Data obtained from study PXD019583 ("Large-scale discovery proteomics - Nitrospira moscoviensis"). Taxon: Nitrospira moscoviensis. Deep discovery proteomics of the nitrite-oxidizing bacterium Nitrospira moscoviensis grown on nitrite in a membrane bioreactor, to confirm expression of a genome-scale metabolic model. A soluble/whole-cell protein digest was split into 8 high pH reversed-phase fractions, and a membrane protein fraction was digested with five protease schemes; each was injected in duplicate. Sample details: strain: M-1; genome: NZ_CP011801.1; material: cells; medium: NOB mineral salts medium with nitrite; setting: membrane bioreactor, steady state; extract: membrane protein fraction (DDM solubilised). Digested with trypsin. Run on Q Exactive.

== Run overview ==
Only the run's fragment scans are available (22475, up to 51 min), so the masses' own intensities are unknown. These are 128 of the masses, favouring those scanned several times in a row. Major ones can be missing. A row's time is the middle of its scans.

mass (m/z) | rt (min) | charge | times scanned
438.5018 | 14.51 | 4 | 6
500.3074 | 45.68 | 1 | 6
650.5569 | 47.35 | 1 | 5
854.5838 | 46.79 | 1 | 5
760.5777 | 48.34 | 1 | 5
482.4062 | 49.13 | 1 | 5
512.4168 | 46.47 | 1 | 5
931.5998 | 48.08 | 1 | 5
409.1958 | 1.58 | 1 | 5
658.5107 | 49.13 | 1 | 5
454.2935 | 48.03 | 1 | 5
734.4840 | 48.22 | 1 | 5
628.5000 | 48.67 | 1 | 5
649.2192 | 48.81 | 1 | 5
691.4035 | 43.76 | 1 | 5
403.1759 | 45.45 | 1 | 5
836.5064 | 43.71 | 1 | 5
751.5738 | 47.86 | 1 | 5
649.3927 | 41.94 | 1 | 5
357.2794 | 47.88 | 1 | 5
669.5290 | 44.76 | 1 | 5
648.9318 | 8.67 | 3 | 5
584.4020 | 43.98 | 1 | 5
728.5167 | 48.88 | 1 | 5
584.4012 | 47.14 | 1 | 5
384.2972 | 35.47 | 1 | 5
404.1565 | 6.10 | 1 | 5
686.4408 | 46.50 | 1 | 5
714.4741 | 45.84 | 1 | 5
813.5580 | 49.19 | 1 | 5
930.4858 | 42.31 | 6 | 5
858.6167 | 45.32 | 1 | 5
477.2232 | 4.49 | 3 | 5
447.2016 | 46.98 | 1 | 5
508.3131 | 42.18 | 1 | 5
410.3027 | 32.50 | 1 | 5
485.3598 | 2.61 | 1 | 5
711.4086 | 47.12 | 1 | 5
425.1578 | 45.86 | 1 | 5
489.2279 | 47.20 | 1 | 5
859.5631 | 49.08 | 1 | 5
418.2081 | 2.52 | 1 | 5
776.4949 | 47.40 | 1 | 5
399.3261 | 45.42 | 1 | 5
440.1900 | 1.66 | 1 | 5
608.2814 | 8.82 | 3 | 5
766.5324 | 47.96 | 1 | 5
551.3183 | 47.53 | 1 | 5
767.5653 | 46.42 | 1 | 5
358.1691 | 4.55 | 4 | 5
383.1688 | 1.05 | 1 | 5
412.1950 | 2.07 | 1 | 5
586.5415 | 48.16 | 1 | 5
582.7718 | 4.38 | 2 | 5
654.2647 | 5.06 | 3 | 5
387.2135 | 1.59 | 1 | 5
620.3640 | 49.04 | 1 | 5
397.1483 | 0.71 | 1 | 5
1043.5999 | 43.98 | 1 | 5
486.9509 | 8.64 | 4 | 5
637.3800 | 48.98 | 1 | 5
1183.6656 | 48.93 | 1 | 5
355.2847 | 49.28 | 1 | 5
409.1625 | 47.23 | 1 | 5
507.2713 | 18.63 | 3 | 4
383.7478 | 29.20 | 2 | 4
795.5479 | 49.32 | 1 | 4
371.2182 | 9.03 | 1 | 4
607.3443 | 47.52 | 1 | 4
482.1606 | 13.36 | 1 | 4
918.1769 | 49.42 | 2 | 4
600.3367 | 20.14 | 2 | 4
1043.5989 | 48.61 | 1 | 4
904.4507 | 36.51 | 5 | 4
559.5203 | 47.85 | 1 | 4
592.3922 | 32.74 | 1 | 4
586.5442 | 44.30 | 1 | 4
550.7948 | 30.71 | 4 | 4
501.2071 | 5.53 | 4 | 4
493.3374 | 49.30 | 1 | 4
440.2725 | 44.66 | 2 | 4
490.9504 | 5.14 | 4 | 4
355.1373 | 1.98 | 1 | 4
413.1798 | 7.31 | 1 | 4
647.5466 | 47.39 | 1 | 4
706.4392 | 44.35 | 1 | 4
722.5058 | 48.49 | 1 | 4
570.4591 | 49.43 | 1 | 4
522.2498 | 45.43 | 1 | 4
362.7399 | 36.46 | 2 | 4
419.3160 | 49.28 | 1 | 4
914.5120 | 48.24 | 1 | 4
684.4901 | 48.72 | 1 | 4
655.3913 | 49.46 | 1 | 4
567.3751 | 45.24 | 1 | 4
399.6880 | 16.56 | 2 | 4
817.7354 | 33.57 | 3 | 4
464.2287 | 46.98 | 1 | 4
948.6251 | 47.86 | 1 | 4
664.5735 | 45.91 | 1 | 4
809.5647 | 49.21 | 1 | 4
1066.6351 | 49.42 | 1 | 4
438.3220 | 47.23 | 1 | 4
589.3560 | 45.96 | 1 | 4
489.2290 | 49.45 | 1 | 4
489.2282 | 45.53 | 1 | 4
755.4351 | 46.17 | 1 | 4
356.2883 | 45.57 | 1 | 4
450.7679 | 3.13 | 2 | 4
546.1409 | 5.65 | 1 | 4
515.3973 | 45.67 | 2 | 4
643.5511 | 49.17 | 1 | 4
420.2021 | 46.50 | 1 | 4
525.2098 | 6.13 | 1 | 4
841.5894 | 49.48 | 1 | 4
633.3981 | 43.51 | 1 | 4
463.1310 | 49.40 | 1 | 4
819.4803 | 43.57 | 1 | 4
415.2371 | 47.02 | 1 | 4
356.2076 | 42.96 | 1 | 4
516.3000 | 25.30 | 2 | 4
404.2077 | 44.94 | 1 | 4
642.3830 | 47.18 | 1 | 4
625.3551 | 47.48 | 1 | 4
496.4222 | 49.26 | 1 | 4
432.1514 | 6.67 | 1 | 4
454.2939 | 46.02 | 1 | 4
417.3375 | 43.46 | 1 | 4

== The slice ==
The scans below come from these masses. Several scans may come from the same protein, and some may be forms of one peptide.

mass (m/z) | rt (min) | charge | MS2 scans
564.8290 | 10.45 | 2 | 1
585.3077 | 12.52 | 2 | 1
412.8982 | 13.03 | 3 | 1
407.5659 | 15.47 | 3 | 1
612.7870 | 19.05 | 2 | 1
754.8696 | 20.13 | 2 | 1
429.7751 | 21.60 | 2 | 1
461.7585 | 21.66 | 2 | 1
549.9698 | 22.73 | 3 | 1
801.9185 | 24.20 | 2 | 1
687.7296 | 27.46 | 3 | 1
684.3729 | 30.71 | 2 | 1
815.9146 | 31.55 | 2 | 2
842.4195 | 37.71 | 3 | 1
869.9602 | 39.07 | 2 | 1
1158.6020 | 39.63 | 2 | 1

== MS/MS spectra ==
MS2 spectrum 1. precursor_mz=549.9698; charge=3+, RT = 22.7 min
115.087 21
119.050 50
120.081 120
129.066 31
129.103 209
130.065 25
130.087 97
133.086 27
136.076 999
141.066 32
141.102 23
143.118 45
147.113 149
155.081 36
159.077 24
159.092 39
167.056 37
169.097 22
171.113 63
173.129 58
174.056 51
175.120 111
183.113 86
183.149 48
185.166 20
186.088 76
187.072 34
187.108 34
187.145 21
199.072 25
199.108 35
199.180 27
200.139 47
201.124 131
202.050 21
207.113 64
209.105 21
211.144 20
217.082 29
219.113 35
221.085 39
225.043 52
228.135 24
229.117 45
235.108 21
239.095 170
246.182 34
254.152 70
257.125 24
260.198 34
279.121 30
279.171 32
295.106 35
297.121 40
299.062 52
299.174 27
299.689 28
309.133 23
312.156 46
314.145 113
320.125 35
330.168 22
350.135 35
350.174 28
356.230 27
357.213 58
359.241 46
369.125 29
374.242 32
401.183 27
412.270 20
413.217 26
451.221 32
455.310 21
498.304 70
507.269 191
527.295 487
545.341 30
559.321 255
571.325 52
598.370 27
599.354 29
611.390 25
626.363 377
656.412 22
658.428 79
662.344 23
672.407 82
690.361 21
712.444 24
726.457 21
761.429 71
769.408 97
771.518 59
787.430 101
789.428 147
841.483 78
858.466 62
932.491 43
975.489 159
Matched peaks: {"y1+": 147.113, "y2+": 246.182, "y3+": 374.242, "y5+": 559.321, "y6+": 672.407, "y7+": 787.430, "y8+": 858.466, "b4+": 412.270, "b5+": 527.295, "b6+": 626.363, "b7+": 789.428, "b9+": 975.489, "y1-H2O+": 129.103, "y1-NH3+": 130.087, "y3-H2O+": 356.230, "y3-NH3+": 357.213, "a6+": 598.370, "a7+": 761.429, "int LG-CO": 143.118, "int AD-CO": 159.077, "int LG": 171.113, "int GQ": 186.088, "int AD": 187.072, "int QV-CO": 200.139, "int DL-CO": 201.124, "int YA-CO": 207.113, "int QV": 228.135, "int DL": 229.117, "int YA": 235.108, "int QQ": 257.125, "int LGQ": 299.174, "int GQQ": 314.145, "int YAD": 350.135, "int GQQV": 413.217, "immonium Y": 136.076}
Shortlist:
  GRVVDVYADLGQQVK at M+1 [99%]

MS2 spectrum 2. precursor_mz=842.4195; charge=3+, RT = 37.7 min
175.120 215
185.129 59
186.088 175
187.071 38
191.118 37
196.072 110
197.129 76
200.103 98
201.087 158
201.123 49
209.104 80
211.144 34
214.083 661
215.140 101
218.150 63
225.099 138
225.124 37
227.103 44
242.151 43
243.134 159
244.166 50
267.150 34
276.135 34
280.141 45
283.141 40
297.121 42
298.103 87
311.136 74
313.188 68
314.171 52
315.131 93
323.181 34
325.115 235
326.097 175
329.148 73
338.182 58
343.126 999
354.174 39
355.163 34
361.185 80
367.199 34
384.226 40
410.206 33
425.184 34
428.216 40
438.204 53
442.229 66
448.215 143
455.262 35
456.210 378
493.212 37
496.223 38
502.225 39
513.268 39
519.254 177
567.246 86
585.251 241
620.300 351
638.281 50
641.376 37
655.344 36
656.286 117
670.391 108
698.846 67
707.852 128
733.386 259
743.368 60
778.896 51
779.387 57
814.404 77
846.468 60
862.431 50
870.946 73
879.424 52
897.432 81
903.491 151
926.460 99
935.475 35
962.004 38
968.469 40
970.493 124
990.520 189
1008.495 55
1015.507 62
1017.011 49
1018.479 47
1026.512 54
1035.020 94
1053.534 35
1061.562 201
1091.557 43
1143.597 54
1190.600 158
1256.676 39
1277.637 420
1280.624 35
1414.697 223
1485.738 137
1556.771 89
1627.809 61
Matched peaks: {"y2+": 218.150, "y7+": 670.391, "y10+": 1015.507, "y11+": 1143.597, "y12+": 1256.676, "y19++": 1017.011, "b4+": 493.212, "y2-NH3+": 201.123, "y9-NH3++": 442.229, "y19-NH3++": 1008.495}
Shortlist:
  [Gln->pyro-Glu]-QSFFGSEDLFQIKDETPGQAVAK [90%]

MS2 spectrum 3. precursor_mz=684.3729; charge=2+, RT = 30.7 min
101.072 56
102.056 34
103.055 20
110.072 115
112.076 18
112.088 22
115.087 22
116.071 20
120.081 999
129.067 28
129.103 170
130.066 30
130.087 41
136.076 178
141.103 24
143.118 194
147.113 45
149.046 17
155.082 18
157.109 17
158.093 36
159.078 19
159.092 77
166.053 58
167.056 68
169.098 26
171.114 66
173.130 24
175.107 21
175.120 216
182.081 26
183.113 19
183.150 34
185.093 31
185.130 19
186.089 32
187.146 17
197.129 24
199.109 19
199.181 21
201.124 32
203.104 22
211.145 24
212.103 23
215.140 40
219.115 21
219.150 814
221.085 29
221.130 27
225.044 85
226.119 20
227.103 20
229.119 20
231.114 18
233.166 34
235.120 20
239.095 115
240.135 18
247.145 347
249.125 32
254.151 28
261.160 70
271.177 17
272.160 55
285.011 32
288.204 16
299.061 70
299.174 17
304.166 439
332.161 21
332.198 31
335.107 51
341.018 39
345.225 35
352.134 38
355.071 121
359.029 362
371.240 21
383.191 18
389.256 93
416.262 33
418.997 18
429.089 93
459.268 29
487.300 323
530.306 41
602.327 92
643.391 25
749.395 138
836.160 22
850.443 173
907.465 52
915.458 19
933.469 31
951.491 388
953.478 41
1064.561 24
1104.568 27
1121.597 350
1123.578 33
Matched peaks: {"y1+": 175.120, "y2+": 288.204, "y3+": 345.225, "y4+": 416.262, "y5+": 487.300, "y6+": 602.327, "y7+": 749.395, "y8+": 850.443, "y9+": 951.491, "y11+": 1121.597, "b2+": 247.145, "b3+": 304.166, "y1-H2O+": 157.109, "y1-NH3+": 158.093, "y2-NH3+": 271.177, "y11-NH3+": 1104.568, "a2+": 219.150, "int AG-CO": 101.072, "int AG": 129.067, "int GI-CO": 143.118, "int GI": 171.114, "int TT-CO": 175.107, "int TT-H2O": 185.093, "int IT-CO": 187.146, "int IT-H2O": 197.129, "int TT": 203.104, "int IT": 215.140, "int TF-CO": 221.130, "int TF-H2O": 231.114, "int TF": 249.125, "int GIT-H2O": 254.151, "int GIT": 272.160, "immonium R-NH3": 112.088, "immonium F": 120.081}
Shortlist:
  FVGITTFDAAGLR [99%]

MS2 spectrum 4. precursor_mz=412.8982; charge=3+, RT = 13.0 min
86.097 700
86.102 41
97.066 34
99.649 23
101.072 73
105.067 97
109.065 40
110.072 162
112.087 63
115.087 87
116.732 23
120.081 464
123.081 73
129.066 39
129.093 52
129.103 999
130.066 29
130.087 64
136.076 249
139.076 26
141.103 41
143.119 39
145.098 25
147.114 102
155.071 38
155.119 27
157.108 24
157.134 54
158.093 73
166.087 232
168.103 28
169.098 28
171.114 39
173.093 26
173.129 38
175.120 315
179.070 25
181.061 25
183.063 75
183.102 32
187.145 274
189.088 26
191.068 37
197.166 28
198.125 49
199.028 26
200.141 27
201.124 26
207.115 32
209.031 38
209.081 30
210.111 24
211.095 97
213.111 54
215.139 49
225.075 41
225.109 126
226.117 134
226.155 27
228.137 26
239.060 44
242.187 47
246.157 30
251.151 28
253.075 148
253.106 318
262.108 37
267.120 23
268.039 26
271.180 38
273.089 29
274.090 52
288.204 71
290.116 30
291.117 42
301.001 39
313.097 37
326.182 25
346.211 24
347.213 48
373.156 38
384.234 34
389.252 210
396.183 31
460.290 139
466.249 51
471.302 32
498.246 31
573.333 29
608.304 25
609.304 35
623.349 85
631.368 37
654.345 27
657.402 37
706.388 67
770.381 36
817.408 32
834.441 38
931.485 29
Matched peaks: {"y1+": 175.120, "y2+": 288.204, "y3+": 389.252, "y4+": 460.290, "y5+": 623.349, "y6+": 770.381, "y8++": 498.246, "b2+": 242.187, "y1-H2O+": 157.108, "y1-NH3+": 158.093, "y2-NH3+": 271.180, "y6-CH4SO+": 706.388, "b8-H2O+": 931.485, "int PQM[Oxidation]": 373.156, "immonium L/I": 86.097, "immonium Q": 101.072, "immonium R-NH3": 112.087, "immonium Y": 136.076}
Shortlist:
  LKPQM[Oxidation]YATIR [99%]

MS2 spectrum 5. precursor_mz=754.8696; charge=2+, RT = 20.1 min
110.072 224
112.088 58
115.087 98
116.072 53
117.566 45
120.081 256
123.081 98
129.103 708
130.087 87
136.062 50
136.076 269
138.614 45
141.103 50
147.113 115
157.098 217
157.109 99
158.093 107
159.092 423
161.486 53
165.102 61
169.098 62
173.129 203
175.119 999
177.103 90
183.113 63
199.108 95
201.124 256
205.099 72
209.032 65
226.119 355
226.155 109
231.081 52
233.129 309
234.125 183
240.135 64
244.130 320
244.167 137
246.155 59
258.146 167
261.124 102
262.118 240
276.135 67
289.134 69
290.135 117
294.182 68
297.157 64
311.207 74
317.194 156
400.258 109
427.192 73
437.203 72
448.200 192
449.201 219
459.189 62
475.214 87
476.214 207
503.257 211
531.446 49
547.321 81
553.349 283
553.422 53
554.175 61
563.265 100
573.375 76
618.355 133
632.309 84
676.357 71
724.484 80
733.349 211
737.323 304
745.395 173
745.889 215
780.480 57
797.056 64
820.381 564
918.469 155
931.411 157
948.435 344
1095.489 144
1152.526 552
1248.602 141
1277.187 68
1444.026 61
Matched peaks: {"y1+": 175.119, "y2+": 246.155, "y3+": 317.194, "y5+": 503.257, "y6+": 632.309, "y7+": 733.349, "y8+": 820.381, "y9+": 948.435, "y11+": 1152.526, "b2+": 157.098, "b3+": 244.130, "y1-H2O+": 157.109, "y1-NH3+": 158.093, "y9-NH3+": 931.411, "y12-NH3+": 1248.602, "b3-H2O+": 226.119, "a2+": 129.103, "int SL-CO": 173.129, "int GF-CO": 177.103, "int SL-H2O": 183.113, "int SL": 201.124, "int GF": 205.099, "int SLG-H2O": 240.135, "int SLG": 258.146, "int FQ": 276.135, "immonium R-NH3": 112.088, "immonium F": 120.081}
Shortlist:
  GVSLGFQSTEGEAAR [99%]

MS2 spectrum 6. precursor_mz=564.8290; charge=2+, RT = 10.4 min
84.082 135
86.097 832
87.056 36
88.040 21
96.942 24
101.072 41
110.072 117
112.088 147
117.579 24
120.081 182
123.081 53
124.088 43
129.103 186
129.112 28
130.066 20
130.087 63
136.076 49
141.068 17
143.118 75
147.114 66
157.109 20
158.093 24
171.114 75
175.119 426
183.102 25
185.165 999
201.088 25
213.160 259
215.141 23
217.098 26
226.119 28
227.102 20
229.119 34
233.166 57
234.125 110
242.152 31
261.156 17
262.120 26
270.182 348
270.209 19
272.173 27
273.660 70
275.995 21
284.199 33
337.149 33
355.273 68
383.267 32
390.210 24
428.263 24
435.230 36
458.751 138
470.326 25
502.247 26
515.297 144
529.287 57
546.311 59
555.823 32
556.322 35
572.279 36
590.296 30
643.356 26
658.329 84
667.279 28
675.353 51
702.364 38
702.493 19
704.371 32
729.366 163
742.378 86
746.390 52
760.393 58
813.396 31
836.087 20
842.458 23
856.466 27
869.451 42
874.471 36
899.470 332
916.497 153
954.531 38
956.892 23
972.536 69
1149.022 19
Matched peaks: {"y1+": 175.119, "y4+": 546.311, "y5+": 675.353, "y6+": 746.390, "y8+": 916.497, "y8++": 458.751, "y9++": 515.297, "b2+": 213.160, "b3+": 270.182, "b4+": 383.267, "b9+": 954.531, "y1-H2O+": 157.109, "y1-NH3+": 158.093, "y4-NH3+": 529.287, "y5-NH3+": 658.329, "y6-NH3+": 729.366, "y7-NH3+": 842.458, "y8-NH3+": 899.470, "a2+": 185.165, "a4+": 355.273, "precursor-H2O++": 555.823, "precursor-NH3++": 556.322, "int IG-CO": 143.118, "int IG": 171.114, "int AE": 201.088, "int GLA": 242.152, "int IGL": 284.199, "immonium L/I": 86.097, "immonium Q": 101.072, "immonium R-NH3": 112.088, "immonium R": 129.112}
Shortlist:
  VIGLAESQRR [99%]

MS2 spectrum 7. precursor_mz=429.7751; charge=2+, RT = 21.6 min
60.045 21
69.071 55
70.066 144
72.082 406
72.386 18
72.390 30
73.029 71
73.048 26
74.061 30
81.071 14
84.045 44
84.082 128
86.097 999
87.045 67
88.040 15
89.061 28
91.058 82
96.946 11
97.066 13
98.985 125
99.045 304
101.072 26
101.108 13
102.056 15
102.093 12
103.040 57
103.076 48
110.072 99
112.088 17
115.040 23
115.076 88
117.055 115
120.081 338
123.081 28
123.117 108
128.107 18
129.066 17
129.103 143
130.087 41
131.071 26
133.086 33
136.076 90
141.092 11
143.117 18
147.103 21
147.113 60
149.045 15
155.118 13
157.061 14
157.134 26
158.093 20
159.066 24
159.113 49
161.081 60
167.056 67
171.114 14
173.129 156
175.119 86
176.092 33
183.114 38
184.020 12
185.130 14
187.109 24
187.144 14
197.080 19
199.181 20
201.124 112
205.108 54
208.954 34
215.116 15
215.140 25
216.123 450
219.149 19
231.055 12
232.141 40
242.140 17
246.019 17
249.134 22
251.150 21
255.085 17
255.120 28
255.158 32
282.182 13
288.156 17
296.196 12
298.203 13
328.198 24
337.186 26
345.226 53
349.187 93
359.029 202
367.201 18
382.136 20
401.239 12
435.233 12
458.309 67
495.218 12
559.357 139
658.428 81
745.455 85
Matched peaks: {"y1+": 175.119, "y2+": 232.141, "y3+": 345.226, "y4+": 458.309, "y5+": 559.357, "y6+": 658.428, "y7+": 745.455, "b2+": 201.124, "b4+": 401.239, "y1-NH3+": 158.093, "y2-NH3+": 215.116, "y3-NH3+": 328.198, "b2-H2O+": 183.114, "b3-H2O+": 282.182, "a2+": 173.129, "int SVT": 288.156, "immonium S": 60.045, "immonium V": 72.082, "immonium T": 74.061, "immonium L/I": 86.097, "immonium R-NH3": 112.088}
Shortlist:
  ISVTLLGR [99%]

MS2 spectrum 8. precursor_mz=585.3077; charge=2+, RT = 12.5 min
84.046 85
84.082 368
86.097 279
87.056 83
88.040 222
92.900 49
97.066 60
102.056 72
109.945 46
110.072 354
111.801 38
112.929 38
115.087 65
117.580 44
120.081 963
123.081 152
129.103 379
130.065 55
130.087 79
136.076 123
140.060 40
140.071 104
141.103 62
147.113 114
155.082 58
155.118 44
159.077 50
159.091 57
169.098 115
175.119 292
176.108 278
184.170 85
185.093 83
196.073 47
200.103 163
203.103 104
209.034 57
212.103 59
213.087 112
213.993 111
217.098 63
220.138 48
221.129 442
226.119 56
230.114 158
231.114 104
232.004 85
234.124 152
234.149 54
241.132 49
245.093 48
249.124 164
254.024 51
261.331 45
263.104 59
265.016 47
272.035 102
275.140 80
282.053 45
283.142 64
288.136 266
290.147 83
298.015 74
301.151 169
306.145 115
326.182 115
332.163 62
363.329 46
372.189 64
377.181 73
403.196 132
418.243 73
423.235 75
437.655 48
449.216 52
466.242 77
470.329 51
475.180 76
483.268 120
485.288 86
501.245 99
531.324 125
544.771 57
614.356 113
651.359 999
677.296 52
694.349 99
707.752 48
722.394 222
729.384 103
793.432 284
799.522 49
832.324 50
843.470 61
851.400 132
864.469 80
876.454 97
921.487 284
Matched peaks: {"y1+": 175.119, "y6+": 793.432, "b2+": 159.077, "b3+": 230.114, "b4+": 377.181, "b3-H2O+": 212.103, "immonium E-H2O": 84.046, "immonium E": 102.056, "immonium F": 120.081, "immonium Y": 136.076}
Shortlist:
  SAAFEARYVR [90%]

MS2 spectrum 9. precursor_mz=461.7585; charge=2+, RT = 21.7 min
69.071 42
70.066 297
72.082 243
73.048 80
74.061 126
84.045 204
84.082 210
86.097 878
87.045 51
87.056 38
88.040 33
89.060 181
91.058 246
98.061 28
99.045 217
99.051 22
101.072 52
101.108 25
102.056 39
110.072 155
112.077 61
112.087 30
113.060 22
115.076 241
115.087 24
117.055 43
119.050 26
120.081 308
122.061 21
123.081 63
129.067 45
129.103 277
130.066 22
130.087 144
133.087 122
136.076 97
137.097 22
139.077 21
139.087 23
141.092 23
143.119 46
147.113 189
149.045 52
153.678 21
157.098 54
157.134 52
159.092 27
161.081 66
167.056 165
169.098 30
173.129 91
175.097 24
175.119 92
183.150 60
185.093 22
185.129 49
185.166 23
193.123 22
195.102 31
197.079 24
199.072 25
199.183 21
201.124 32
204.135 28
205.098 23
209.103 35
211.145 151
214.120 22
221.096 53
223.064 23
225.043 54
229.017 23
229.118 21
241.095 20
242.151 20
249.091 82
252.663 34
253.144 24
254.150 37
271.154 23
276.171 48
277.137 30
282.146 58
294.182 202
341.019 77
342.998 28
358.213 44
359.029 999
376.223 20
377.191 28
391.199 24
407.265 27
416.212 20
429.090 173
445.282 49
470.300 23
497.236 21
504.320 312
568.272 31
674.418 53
Matched peaks: {"y1+": 147.113, "y2+": 294.182, "y3+": 407.265, "y4+": 504.320, "y4++": 252.663, "y6+": 674.418, "b2+": 249.091, "y1-H2O+": 129.103, "y1-NH3+": 130.087, "y2-H2O+": 276.171, "b2-CH4SO+": 185.093, "a2+": 221.096, "int PLF": 358.213, "immonium P": 70.066, "immonium T": 74.061, "immonium K-NH3": 84.082, "immonium L/I": 86.097, "immonium K": 101.108, "immonium F": 120.081}
Shortlist:
  M[Oxidation]TGIPLFK [99%]

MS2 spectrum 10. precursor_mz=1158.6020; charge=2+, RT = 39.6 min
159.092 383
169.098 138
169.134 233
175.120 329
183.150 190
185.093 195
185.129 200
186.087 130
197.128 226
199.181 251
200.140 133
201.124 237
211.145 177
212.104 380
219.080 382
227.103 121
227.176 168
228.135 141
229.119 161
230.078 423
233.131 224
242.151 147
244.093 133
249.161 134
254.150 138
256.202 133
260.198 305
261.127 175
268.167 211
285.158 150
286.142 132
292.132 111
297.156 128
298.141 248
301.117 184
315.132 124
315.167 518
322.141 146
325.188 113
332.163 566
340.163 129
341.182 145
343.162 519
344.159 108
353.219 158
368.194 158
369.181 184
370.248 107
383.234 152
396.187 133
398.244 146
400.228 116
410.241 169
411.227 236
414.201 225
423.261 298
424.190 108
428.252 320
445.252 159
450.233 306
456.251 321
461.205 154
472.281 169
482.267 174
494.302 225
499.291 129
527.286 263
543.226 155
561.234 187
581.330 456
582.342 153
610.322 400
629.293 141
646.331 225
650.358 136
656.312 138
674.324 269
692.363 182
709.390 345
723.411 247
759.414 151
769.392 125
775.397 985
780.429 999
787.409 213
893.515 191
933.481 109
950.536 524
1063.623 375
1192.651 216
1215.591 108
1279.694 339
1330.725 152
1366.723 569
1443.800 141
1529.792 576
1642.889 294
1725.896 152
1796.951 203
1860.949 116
Matched peaks: {"y2+": 260.198, "y3+": 423.261, "y4+": 494.302, "y5+": 581.330, "y6+": 709.390, "y7+": 780.429, "y8+": 893.515, "y9+": 950.536, "y10+": 1063.623, "y11+": 1192.651, "y12+": 1279.694, "y13+": 1366.723, "y14+": 1529.792, "y15+": 1642.889, "y17+": 1860.949, "b3+": 230.078, "b4+": 343.162, "b5+": 456.251, "b6+": 527.286, "b7+": 674.324, "b8+": 787.409, "y6-NH3+": 692.363, "y17-CH4SO+": 1796.951, "b7-CH4SO+": 610.322, "b7-H2O+": 656.312, "b8-CH4SO+": 723.411, "b8-H2O+": 769.392, "a4+": 315.167, "a5+": 428.252, "a6+": 499.291, "a7+": 646.331, "a8+": 759.414, "int GIA": 242.151, "int GDL": 286.142, "int SAY": 322.141, "int LAM[Oxidation]": 332.163, "int M[Oxidation]LY": 424.190, "int LLAM[Oxidation]": 445.252}
Shortlist:
  GGDLLAM[Oxidation]LYSSELGIAQSAYLK [99%]

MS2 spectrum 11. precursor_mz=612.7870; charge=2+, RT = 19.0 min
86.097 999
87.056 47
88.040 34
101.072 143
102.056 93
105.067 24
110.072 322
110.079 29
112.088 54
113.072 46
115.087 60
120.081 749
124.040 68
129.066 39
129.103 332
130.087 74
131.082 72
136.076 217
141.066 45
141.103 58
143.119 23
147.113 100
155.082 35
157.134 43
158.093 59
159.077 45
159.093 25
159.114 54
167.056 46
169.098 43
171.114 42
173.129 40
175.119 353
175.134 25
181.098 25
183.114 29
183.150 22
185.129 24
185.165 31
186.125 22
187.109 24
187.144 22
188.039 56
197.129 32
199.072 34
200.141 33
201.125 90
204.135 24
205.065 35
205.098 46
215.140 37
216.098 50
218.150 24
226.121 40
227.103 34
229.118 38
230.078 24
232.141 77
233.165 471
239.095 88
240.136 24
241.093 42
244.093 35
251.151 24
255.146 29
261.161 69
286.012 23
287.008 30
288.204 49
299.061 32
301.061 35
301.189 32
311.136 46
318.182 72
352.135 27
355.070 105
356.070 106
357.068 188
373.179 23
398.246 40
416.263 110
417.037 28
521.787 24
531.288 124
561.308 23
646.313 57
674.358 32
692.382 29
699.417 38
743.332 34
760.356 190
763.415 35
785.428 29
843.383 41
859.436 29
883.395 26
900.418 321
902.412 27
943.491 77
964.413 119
Matched peaks: {"y1+": 175.119, "y2+": 288.204, "y3+": 416.263, "y4+": 531.288, "y5+": 646.313, "y6+": 760.356, "y8+": 964.413, "b2+": 261.161, "b3+": 318.182, "y1-NH3+": 158.093, "y6-NH3+": 743.332, "y8-CH4SO+": 900.418, "a2+": 233.165, "int GM[Oxidation]": 205.065, "int FG": 205.098, "int DQ-CO": 216.098, "int ND": 230.078, "int DQ": 244.093, "int FGM[Oxidation]": 352.135, "immonium L/I": 86.097, "immonium N": 87.056, "immonium D": 88.040, "immonium Q": 101.072, "immonium R-NH3": 112.088, "immonium F": 120.081}
Shortlist:
  LFGM[Oxidation]NDDQIR [99%]

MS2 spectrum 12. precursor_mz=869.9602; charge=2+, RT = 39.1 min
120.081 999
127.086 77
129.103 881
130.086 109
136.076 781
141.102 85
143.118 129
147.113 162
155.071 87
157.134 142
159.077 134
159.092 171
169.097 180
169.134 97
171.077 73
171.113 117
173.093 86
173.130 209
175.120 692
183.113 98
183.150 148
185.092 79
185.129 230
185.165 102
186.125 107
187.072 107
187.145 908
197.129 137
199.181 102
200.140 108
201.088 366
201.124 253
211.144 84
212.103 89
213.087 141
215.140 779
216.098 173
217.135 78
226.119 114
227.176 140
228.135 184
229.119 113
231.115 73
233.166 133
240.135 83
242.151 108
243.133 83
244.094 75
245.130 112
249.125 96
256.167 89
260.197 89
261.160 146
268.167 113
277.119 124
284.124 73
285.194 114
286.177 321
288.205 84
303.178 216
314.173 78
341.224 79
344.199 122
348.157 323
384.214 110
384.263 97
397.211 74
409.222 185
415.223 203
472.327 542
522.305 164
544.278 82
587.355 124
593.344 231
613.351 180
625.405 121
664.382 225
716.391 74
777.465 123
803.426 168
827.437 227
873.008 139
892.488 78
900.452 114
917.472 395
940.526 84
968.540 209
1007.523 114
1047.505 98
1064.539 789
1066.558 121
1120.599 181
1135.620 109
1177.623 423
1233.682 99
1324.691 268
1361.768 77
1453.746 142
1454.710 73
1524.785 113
Matched peaks: {"y1+": 175.120, "y2+": 288.205, "y4+": 472.327, "y5+": 587.355, "y6+": 716.391, "y7+": 803.426, "y8+": 917.472, "y9+": 1064.539, "y10+": 1177.623, "y11+": 1324.691, "y12+": 1453.746, "y13+": 1524.785, "b2+": 215.140, "b3+": 286.177, "b4+": 415.223, "y3-NH3+": 384.263, "y8-NH3+": 900.452, "y9-NH3+": 1047.505, "b2-H2O+": 197.129, "b3-H2O+": 268.167, "b4-H2O+": 397.211, "b5-H2O+": 544.278, "a2+": 187.145, "int LA-CO": 157.134, "int DA-CO": 159.077, "int AE-CO": 173.093, "int LA": 185.129, "int DA": 187.072, "int LI-CO": 199.181, "int AE": 201.088, "int LI": 227.176, "int FL-CO": 233.166, "int EF-CO": 249.125, "int FL": 261.160, "int EF": 277.119, "int LAE": 314.173, "int AEF": 348.157, "immonium F": 120.081}
Shortlist:
  TLAEFLFNSEDALIR [99%]

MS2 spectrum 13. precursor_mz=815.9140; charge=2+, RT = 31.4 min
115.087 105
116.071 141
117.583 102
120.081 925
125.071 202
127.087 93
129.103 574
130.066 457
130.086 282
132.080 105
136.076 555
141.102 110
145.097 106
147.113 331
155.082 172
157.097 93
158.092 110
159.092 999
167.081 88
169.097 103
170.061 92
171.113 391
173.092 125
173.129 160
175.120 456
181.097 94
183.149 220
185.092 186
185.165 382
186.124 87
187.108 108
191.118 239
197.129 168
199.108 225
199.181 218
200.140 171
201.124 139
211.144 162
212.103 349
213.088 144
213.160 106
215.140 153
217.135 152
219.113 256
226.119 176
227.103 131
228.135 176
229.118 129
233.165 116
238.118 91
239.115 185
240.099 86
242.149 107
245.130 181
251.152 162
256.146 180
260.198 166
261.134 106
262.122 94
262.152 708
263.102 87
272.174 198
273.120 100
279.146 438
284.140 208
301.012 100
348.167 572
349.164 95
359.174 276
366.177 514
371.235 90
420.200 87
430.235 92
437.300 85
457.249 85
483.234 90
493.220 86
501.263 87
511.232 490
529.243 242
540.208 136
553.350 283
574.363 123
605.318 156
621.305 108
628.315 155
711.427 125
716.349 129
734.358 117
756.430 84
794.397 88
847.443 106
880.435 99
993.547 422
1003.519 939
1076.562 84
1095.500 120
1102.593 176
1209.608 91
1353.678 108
Matched peaks: {"y1+": 175.120, "y2+": 262.152, "y5+": 621.305, "y9+": 1003.519, "y10+": 1102.593, "b2+": 279.146, "b3+": 366.177, "b4+": 529.243, "b5+": 628.315, "y1-NH3+": 158.092, "y3-H2O+": 359.174, "b2-H2O+": 261.134, "b3-H2O+": 348.167, "b4-H2O+": 511.232, "a2+": 251.152, "immonium F": 120.081, "immonium Y": 136.076}
Shortlist:
  [Formyl]-IHSYVPITAPFDSR [85%]

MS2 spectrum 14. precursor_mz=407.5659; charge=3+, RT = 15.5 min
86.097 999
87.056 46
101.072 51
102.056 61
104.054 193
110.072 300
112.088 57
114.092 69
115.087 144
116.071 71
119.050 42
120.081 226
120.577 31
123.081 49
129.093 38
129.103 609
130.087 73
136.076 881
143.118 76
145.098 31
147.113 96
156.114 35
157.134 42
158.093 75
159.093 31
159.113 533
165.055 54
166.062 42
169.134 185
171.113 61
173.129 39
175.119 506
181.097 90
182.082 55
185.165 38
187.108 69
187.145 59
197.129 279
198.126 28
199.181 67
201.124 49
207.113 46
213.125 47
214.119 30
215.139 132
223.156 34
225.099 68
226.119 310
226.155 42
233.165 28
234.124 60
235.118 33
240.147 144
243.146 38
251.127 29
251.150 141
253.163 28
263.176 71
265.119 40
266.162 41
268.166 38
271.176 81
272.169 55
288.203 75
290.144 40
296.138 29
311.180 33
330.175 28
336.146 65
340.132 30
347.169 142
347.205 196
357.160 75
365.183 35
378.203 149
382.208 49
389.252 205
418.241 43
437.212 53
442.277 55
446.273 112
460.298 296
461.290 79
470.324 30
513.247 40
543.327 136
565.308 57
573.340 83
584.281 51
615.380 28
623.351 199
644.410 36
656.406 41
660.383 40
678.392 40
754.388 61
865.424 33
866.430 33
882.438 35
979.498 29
Compared with scan 4, the neutral mass is about 16.00 Da lighter. Recurring here: that scan's y1+, y2+, y3+ and y5+. Shifted by that mass: scan 4's y6+ to 754.388.
Matched peaks: {"y1+": 175.119, "y2+": 288.203, "y3+": 389.252, "y5+": 623.351, "y6+": 754.388, "y7+": 882.438, "y8+": 979.498, "y1-NH3+": 158.093, "y2-NH3+": 271.176, "y4-H2O+": 442.277, "y7-NH3+": 865.424, "int PQM": 357.160, "immonium L/I": 86.097, "immonium Q": 101.072, "immonium M": 104.054, "immonium R-NH3": 112.088, "immonium Y": 136.076, "y7-NH3+ 13C": 866.430}
Shortlist:
  LKPQMYATIR [99%]

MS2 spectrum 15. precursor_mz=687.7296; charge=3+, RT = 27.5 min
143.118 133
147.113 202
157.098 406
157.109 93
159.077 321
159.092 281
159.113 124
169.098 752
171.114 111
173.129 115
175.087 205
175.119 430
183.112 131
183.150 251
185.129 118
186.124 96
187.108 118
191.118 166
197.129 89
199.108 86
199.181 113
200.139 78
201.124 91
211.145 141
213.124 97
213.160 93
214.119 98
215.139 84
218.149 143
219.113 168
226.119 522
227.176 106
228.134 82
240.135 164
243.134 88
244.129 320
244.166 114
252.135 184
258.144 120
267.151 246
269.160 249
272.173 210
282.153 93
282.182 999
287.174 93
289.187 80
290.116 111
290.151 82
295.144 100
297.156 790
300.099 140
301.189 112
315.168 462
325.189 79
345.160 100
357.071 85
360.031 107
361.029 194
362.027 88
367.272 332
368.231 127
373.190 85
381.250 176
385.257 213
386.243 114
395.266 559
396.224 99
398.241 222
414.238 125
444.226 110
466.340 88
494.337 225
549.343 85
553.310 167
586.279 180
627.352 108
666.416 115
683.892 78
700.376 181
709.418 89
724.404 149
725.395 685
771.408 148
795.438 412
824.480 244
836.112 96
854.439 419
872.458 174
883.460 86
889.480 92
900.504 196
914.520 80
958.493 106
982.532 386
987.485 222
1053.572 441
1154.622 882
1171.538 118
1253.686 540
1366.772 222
Matched peaks: {"y1+": 175.119, "y2+": 272.173, "y3+": 385.257, "y6+": 725.395, "y7+": 854.439, "y8+": 982.532, "y9+": 1053.572, "y10+": 1154.622, "y11+": 1253.686, "y11++": 627.352, "y12+": 1366.772, "y12++": 683.892, "y15++": 824.480, "b2+": 157.098, "b3+": 244.129, "b4+": 315.168, "b5+": 414.238, "y1-H2O+": 157.109, "y3-NH3+": 368.231, "b3-H2O+": 226.119, "b4-H2O+": 297.156, "b5-H2O+": 396.224, "a4+": 287.174, "a5+": 386.243, "int VSA-H2O": 240.135, "int VSA": 258.144, "int PAL": 282.182, "int TAK": 301.189, "int VPAL": 381.250, "int PALL": 395.266, "int PALLV": 494.337}
Shortlist:
  GVSAVPALLVTAKEPNELPR [99%]

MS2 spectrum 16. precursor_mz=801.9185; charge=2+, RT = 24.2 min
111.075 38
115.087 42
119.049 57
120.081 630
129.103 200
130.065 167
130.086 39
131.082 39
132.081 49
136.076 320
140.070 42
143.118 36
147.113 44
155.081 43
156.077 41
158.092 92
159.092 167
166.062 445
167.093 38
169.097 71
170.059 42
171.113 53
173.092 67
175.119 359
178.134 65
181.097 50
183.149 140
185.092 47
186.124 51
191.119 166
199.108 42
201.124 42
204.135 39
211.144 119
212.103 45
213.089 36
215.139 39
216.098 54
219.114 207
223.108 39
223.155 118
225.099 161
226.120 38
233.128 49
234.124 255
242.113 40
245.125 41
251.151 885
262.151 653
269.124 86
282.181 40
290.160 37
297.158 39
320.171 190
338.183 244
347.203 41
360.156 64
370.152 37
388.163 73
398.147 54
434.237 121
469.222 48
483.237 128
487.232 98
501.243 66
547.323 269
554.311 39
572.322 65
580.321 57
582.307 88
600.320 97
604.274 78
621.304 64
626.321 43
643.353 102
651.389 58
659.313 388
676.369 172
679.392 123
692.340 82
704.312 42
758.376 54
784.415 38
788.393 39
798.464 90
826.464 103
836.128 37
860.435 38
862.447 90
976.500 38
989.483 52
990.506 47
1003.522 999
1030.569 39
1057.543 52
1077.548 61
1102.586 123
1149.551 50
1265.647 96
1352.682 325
Relative to scan 13, the neutral mass is about 27.99 Da lighter. The peaks in common include that scan's y1+, y2+, y5+, y9+ and y10+. Moved by the same mass: that scan's b2+ to 251.151, b3+ to 338.183, b4+ to 501.243, b5+ to 600.320.
Matched peaks: {"y1+": 175.119, "y2+": 262.151, "y5+": 621.304, "y6+": 692.340, "y9+": 1003.522, "y10+": 1102.586, "y11+": 1265.647, "y12+": 1352.682, "b2+": 251.151, "b3+": 338.183, "b4+": 501.243, "b5+": 600.320, "y1-NH3+": 158.092, "y2-NH3+": 245.125, "y3-NH3+": 360.156, "y5-NH3+": 604.274, "b3-H2O+": 320.171, "b4-H2O+": 483.237, "b5-H2O+": 582.307, "a2+": 223.155, "a5+": 572.322, "int TA-H2O": 155.081, "int AP": 169.097, "int TA": 173.092, "int PI-CO": 183.149, "int PI": 211.144, "int IT": 215.139, "int HS": 225.099, "int HSY-H2O": 370.152, "int HSY": 388.163, "int HSYV": 487.232, "immonium F": 120.081, "immonium Y": 136.076}
Shortlist:
  IHSYVPITAPFDSR [99%]

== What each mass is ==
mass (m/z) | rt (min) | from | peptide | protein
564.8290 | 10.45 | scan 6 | VIGLAESQRR | Putative Heavy metal efflux system, membrane fusion protein (A0A0K2GDK0)
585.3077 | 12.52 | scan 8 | SAAFEARYVR | HEAT repeat domain-containing protein (A0A0K2GD76)
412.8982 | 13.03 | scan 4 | LKPQM[Oxidation]YATIR | Putative Heavy metal efflux system, membrane fusion protein (A0A0K2GDK0)
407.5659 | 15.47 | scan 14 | LKPQMYATIR | Putative Heavy metal efflux system, membrane fusion protein (A0A0K2GDK0)
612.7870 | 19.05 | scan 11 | LFGM[Oxidation]NDDQIR | Putative Heavy metal efflux system, membrane fusion protein (A0A0K2GDK0)
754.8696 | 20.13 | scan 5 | GVSLGFQSTEGEAAR | clpC
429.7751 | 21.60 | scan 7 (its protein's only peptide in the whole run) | ISVTLLGR | DUF1440 domain-containing protein (A0A0K2GI48) (rests on one peptide)
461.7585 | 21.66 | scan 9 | M[Oxidation]TGIPLFK | clpC
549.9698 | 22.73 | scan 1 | GRVVDVYADLGQQVK at M+1 | Putative Heavy metal efflux system, membrane fusion protein (A0A0K2GDK0)
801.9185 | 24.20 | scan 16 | IHSYVPITAPFDSR | Putative Heavy metal efflux system, membrane fusion protein (A0A0K2GDK0)
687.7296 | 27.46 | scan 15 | GVSAVPALLVTAKEPNELPR | HEAT repeat domain-containing protein (A0A0K2GD76)
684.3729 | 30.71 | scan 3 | FVGITTFDAAGLR | Lipoprotein (A0A0K2GBP1)
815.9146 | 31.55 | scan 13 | [Formyl]-IHSYVPITAPFDSR | Putative Heavy metal efflux system, membrane fusion protein (A0A0K2GDK0)
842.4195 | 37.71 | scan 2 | [Gln->pyro-Glu]-QSFFGSEDLFQIKDETPGQAVAK | Lipoprotein (A0A0K2GBP1)
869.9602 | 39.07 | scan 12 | TLAEFLFNSEDALIR | clpC
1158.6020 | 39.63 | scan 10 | GGDLLAM[Oxidation]LYSSELGIAQSAYLK | Putative Heavy metal efflux system, membrane fusion protein (A0A0K2GDK0)

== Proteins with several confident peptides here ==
- Scans 1, 4, 6, 10, 11, 13, 14 and 16: 6 peptides of Putative Heavy metal efflux system, membrane fusion protein (NITMOv2_2615, A0A0K2GDK0). These scans cover residues 136-172, 195-204, 224-233, 241-254 and 354-363 of its 442 residues.
- Scans 2 and 3: 2 peptides of Lipoprotein (NITMOv2_1951, A0A0K2GBP1). These scans cover residues 61-83 and 185-197 of its 211 residues.
- Scans 5, 9 and 12: 3 peptides of Negative regulator of genetic competence ClpC/MecB (clpC, A0A0K2GD33). These scans cover residues 480-487, 554-568 and 665-679 of its 808 residues.
- Scans 8 and 15: 2 peptides of HEAT repeat domain-containing protein (NITMOv2_2409, A0A0K2GD76). These scans cover residues 123-142 and 177-186 of its 264 residues.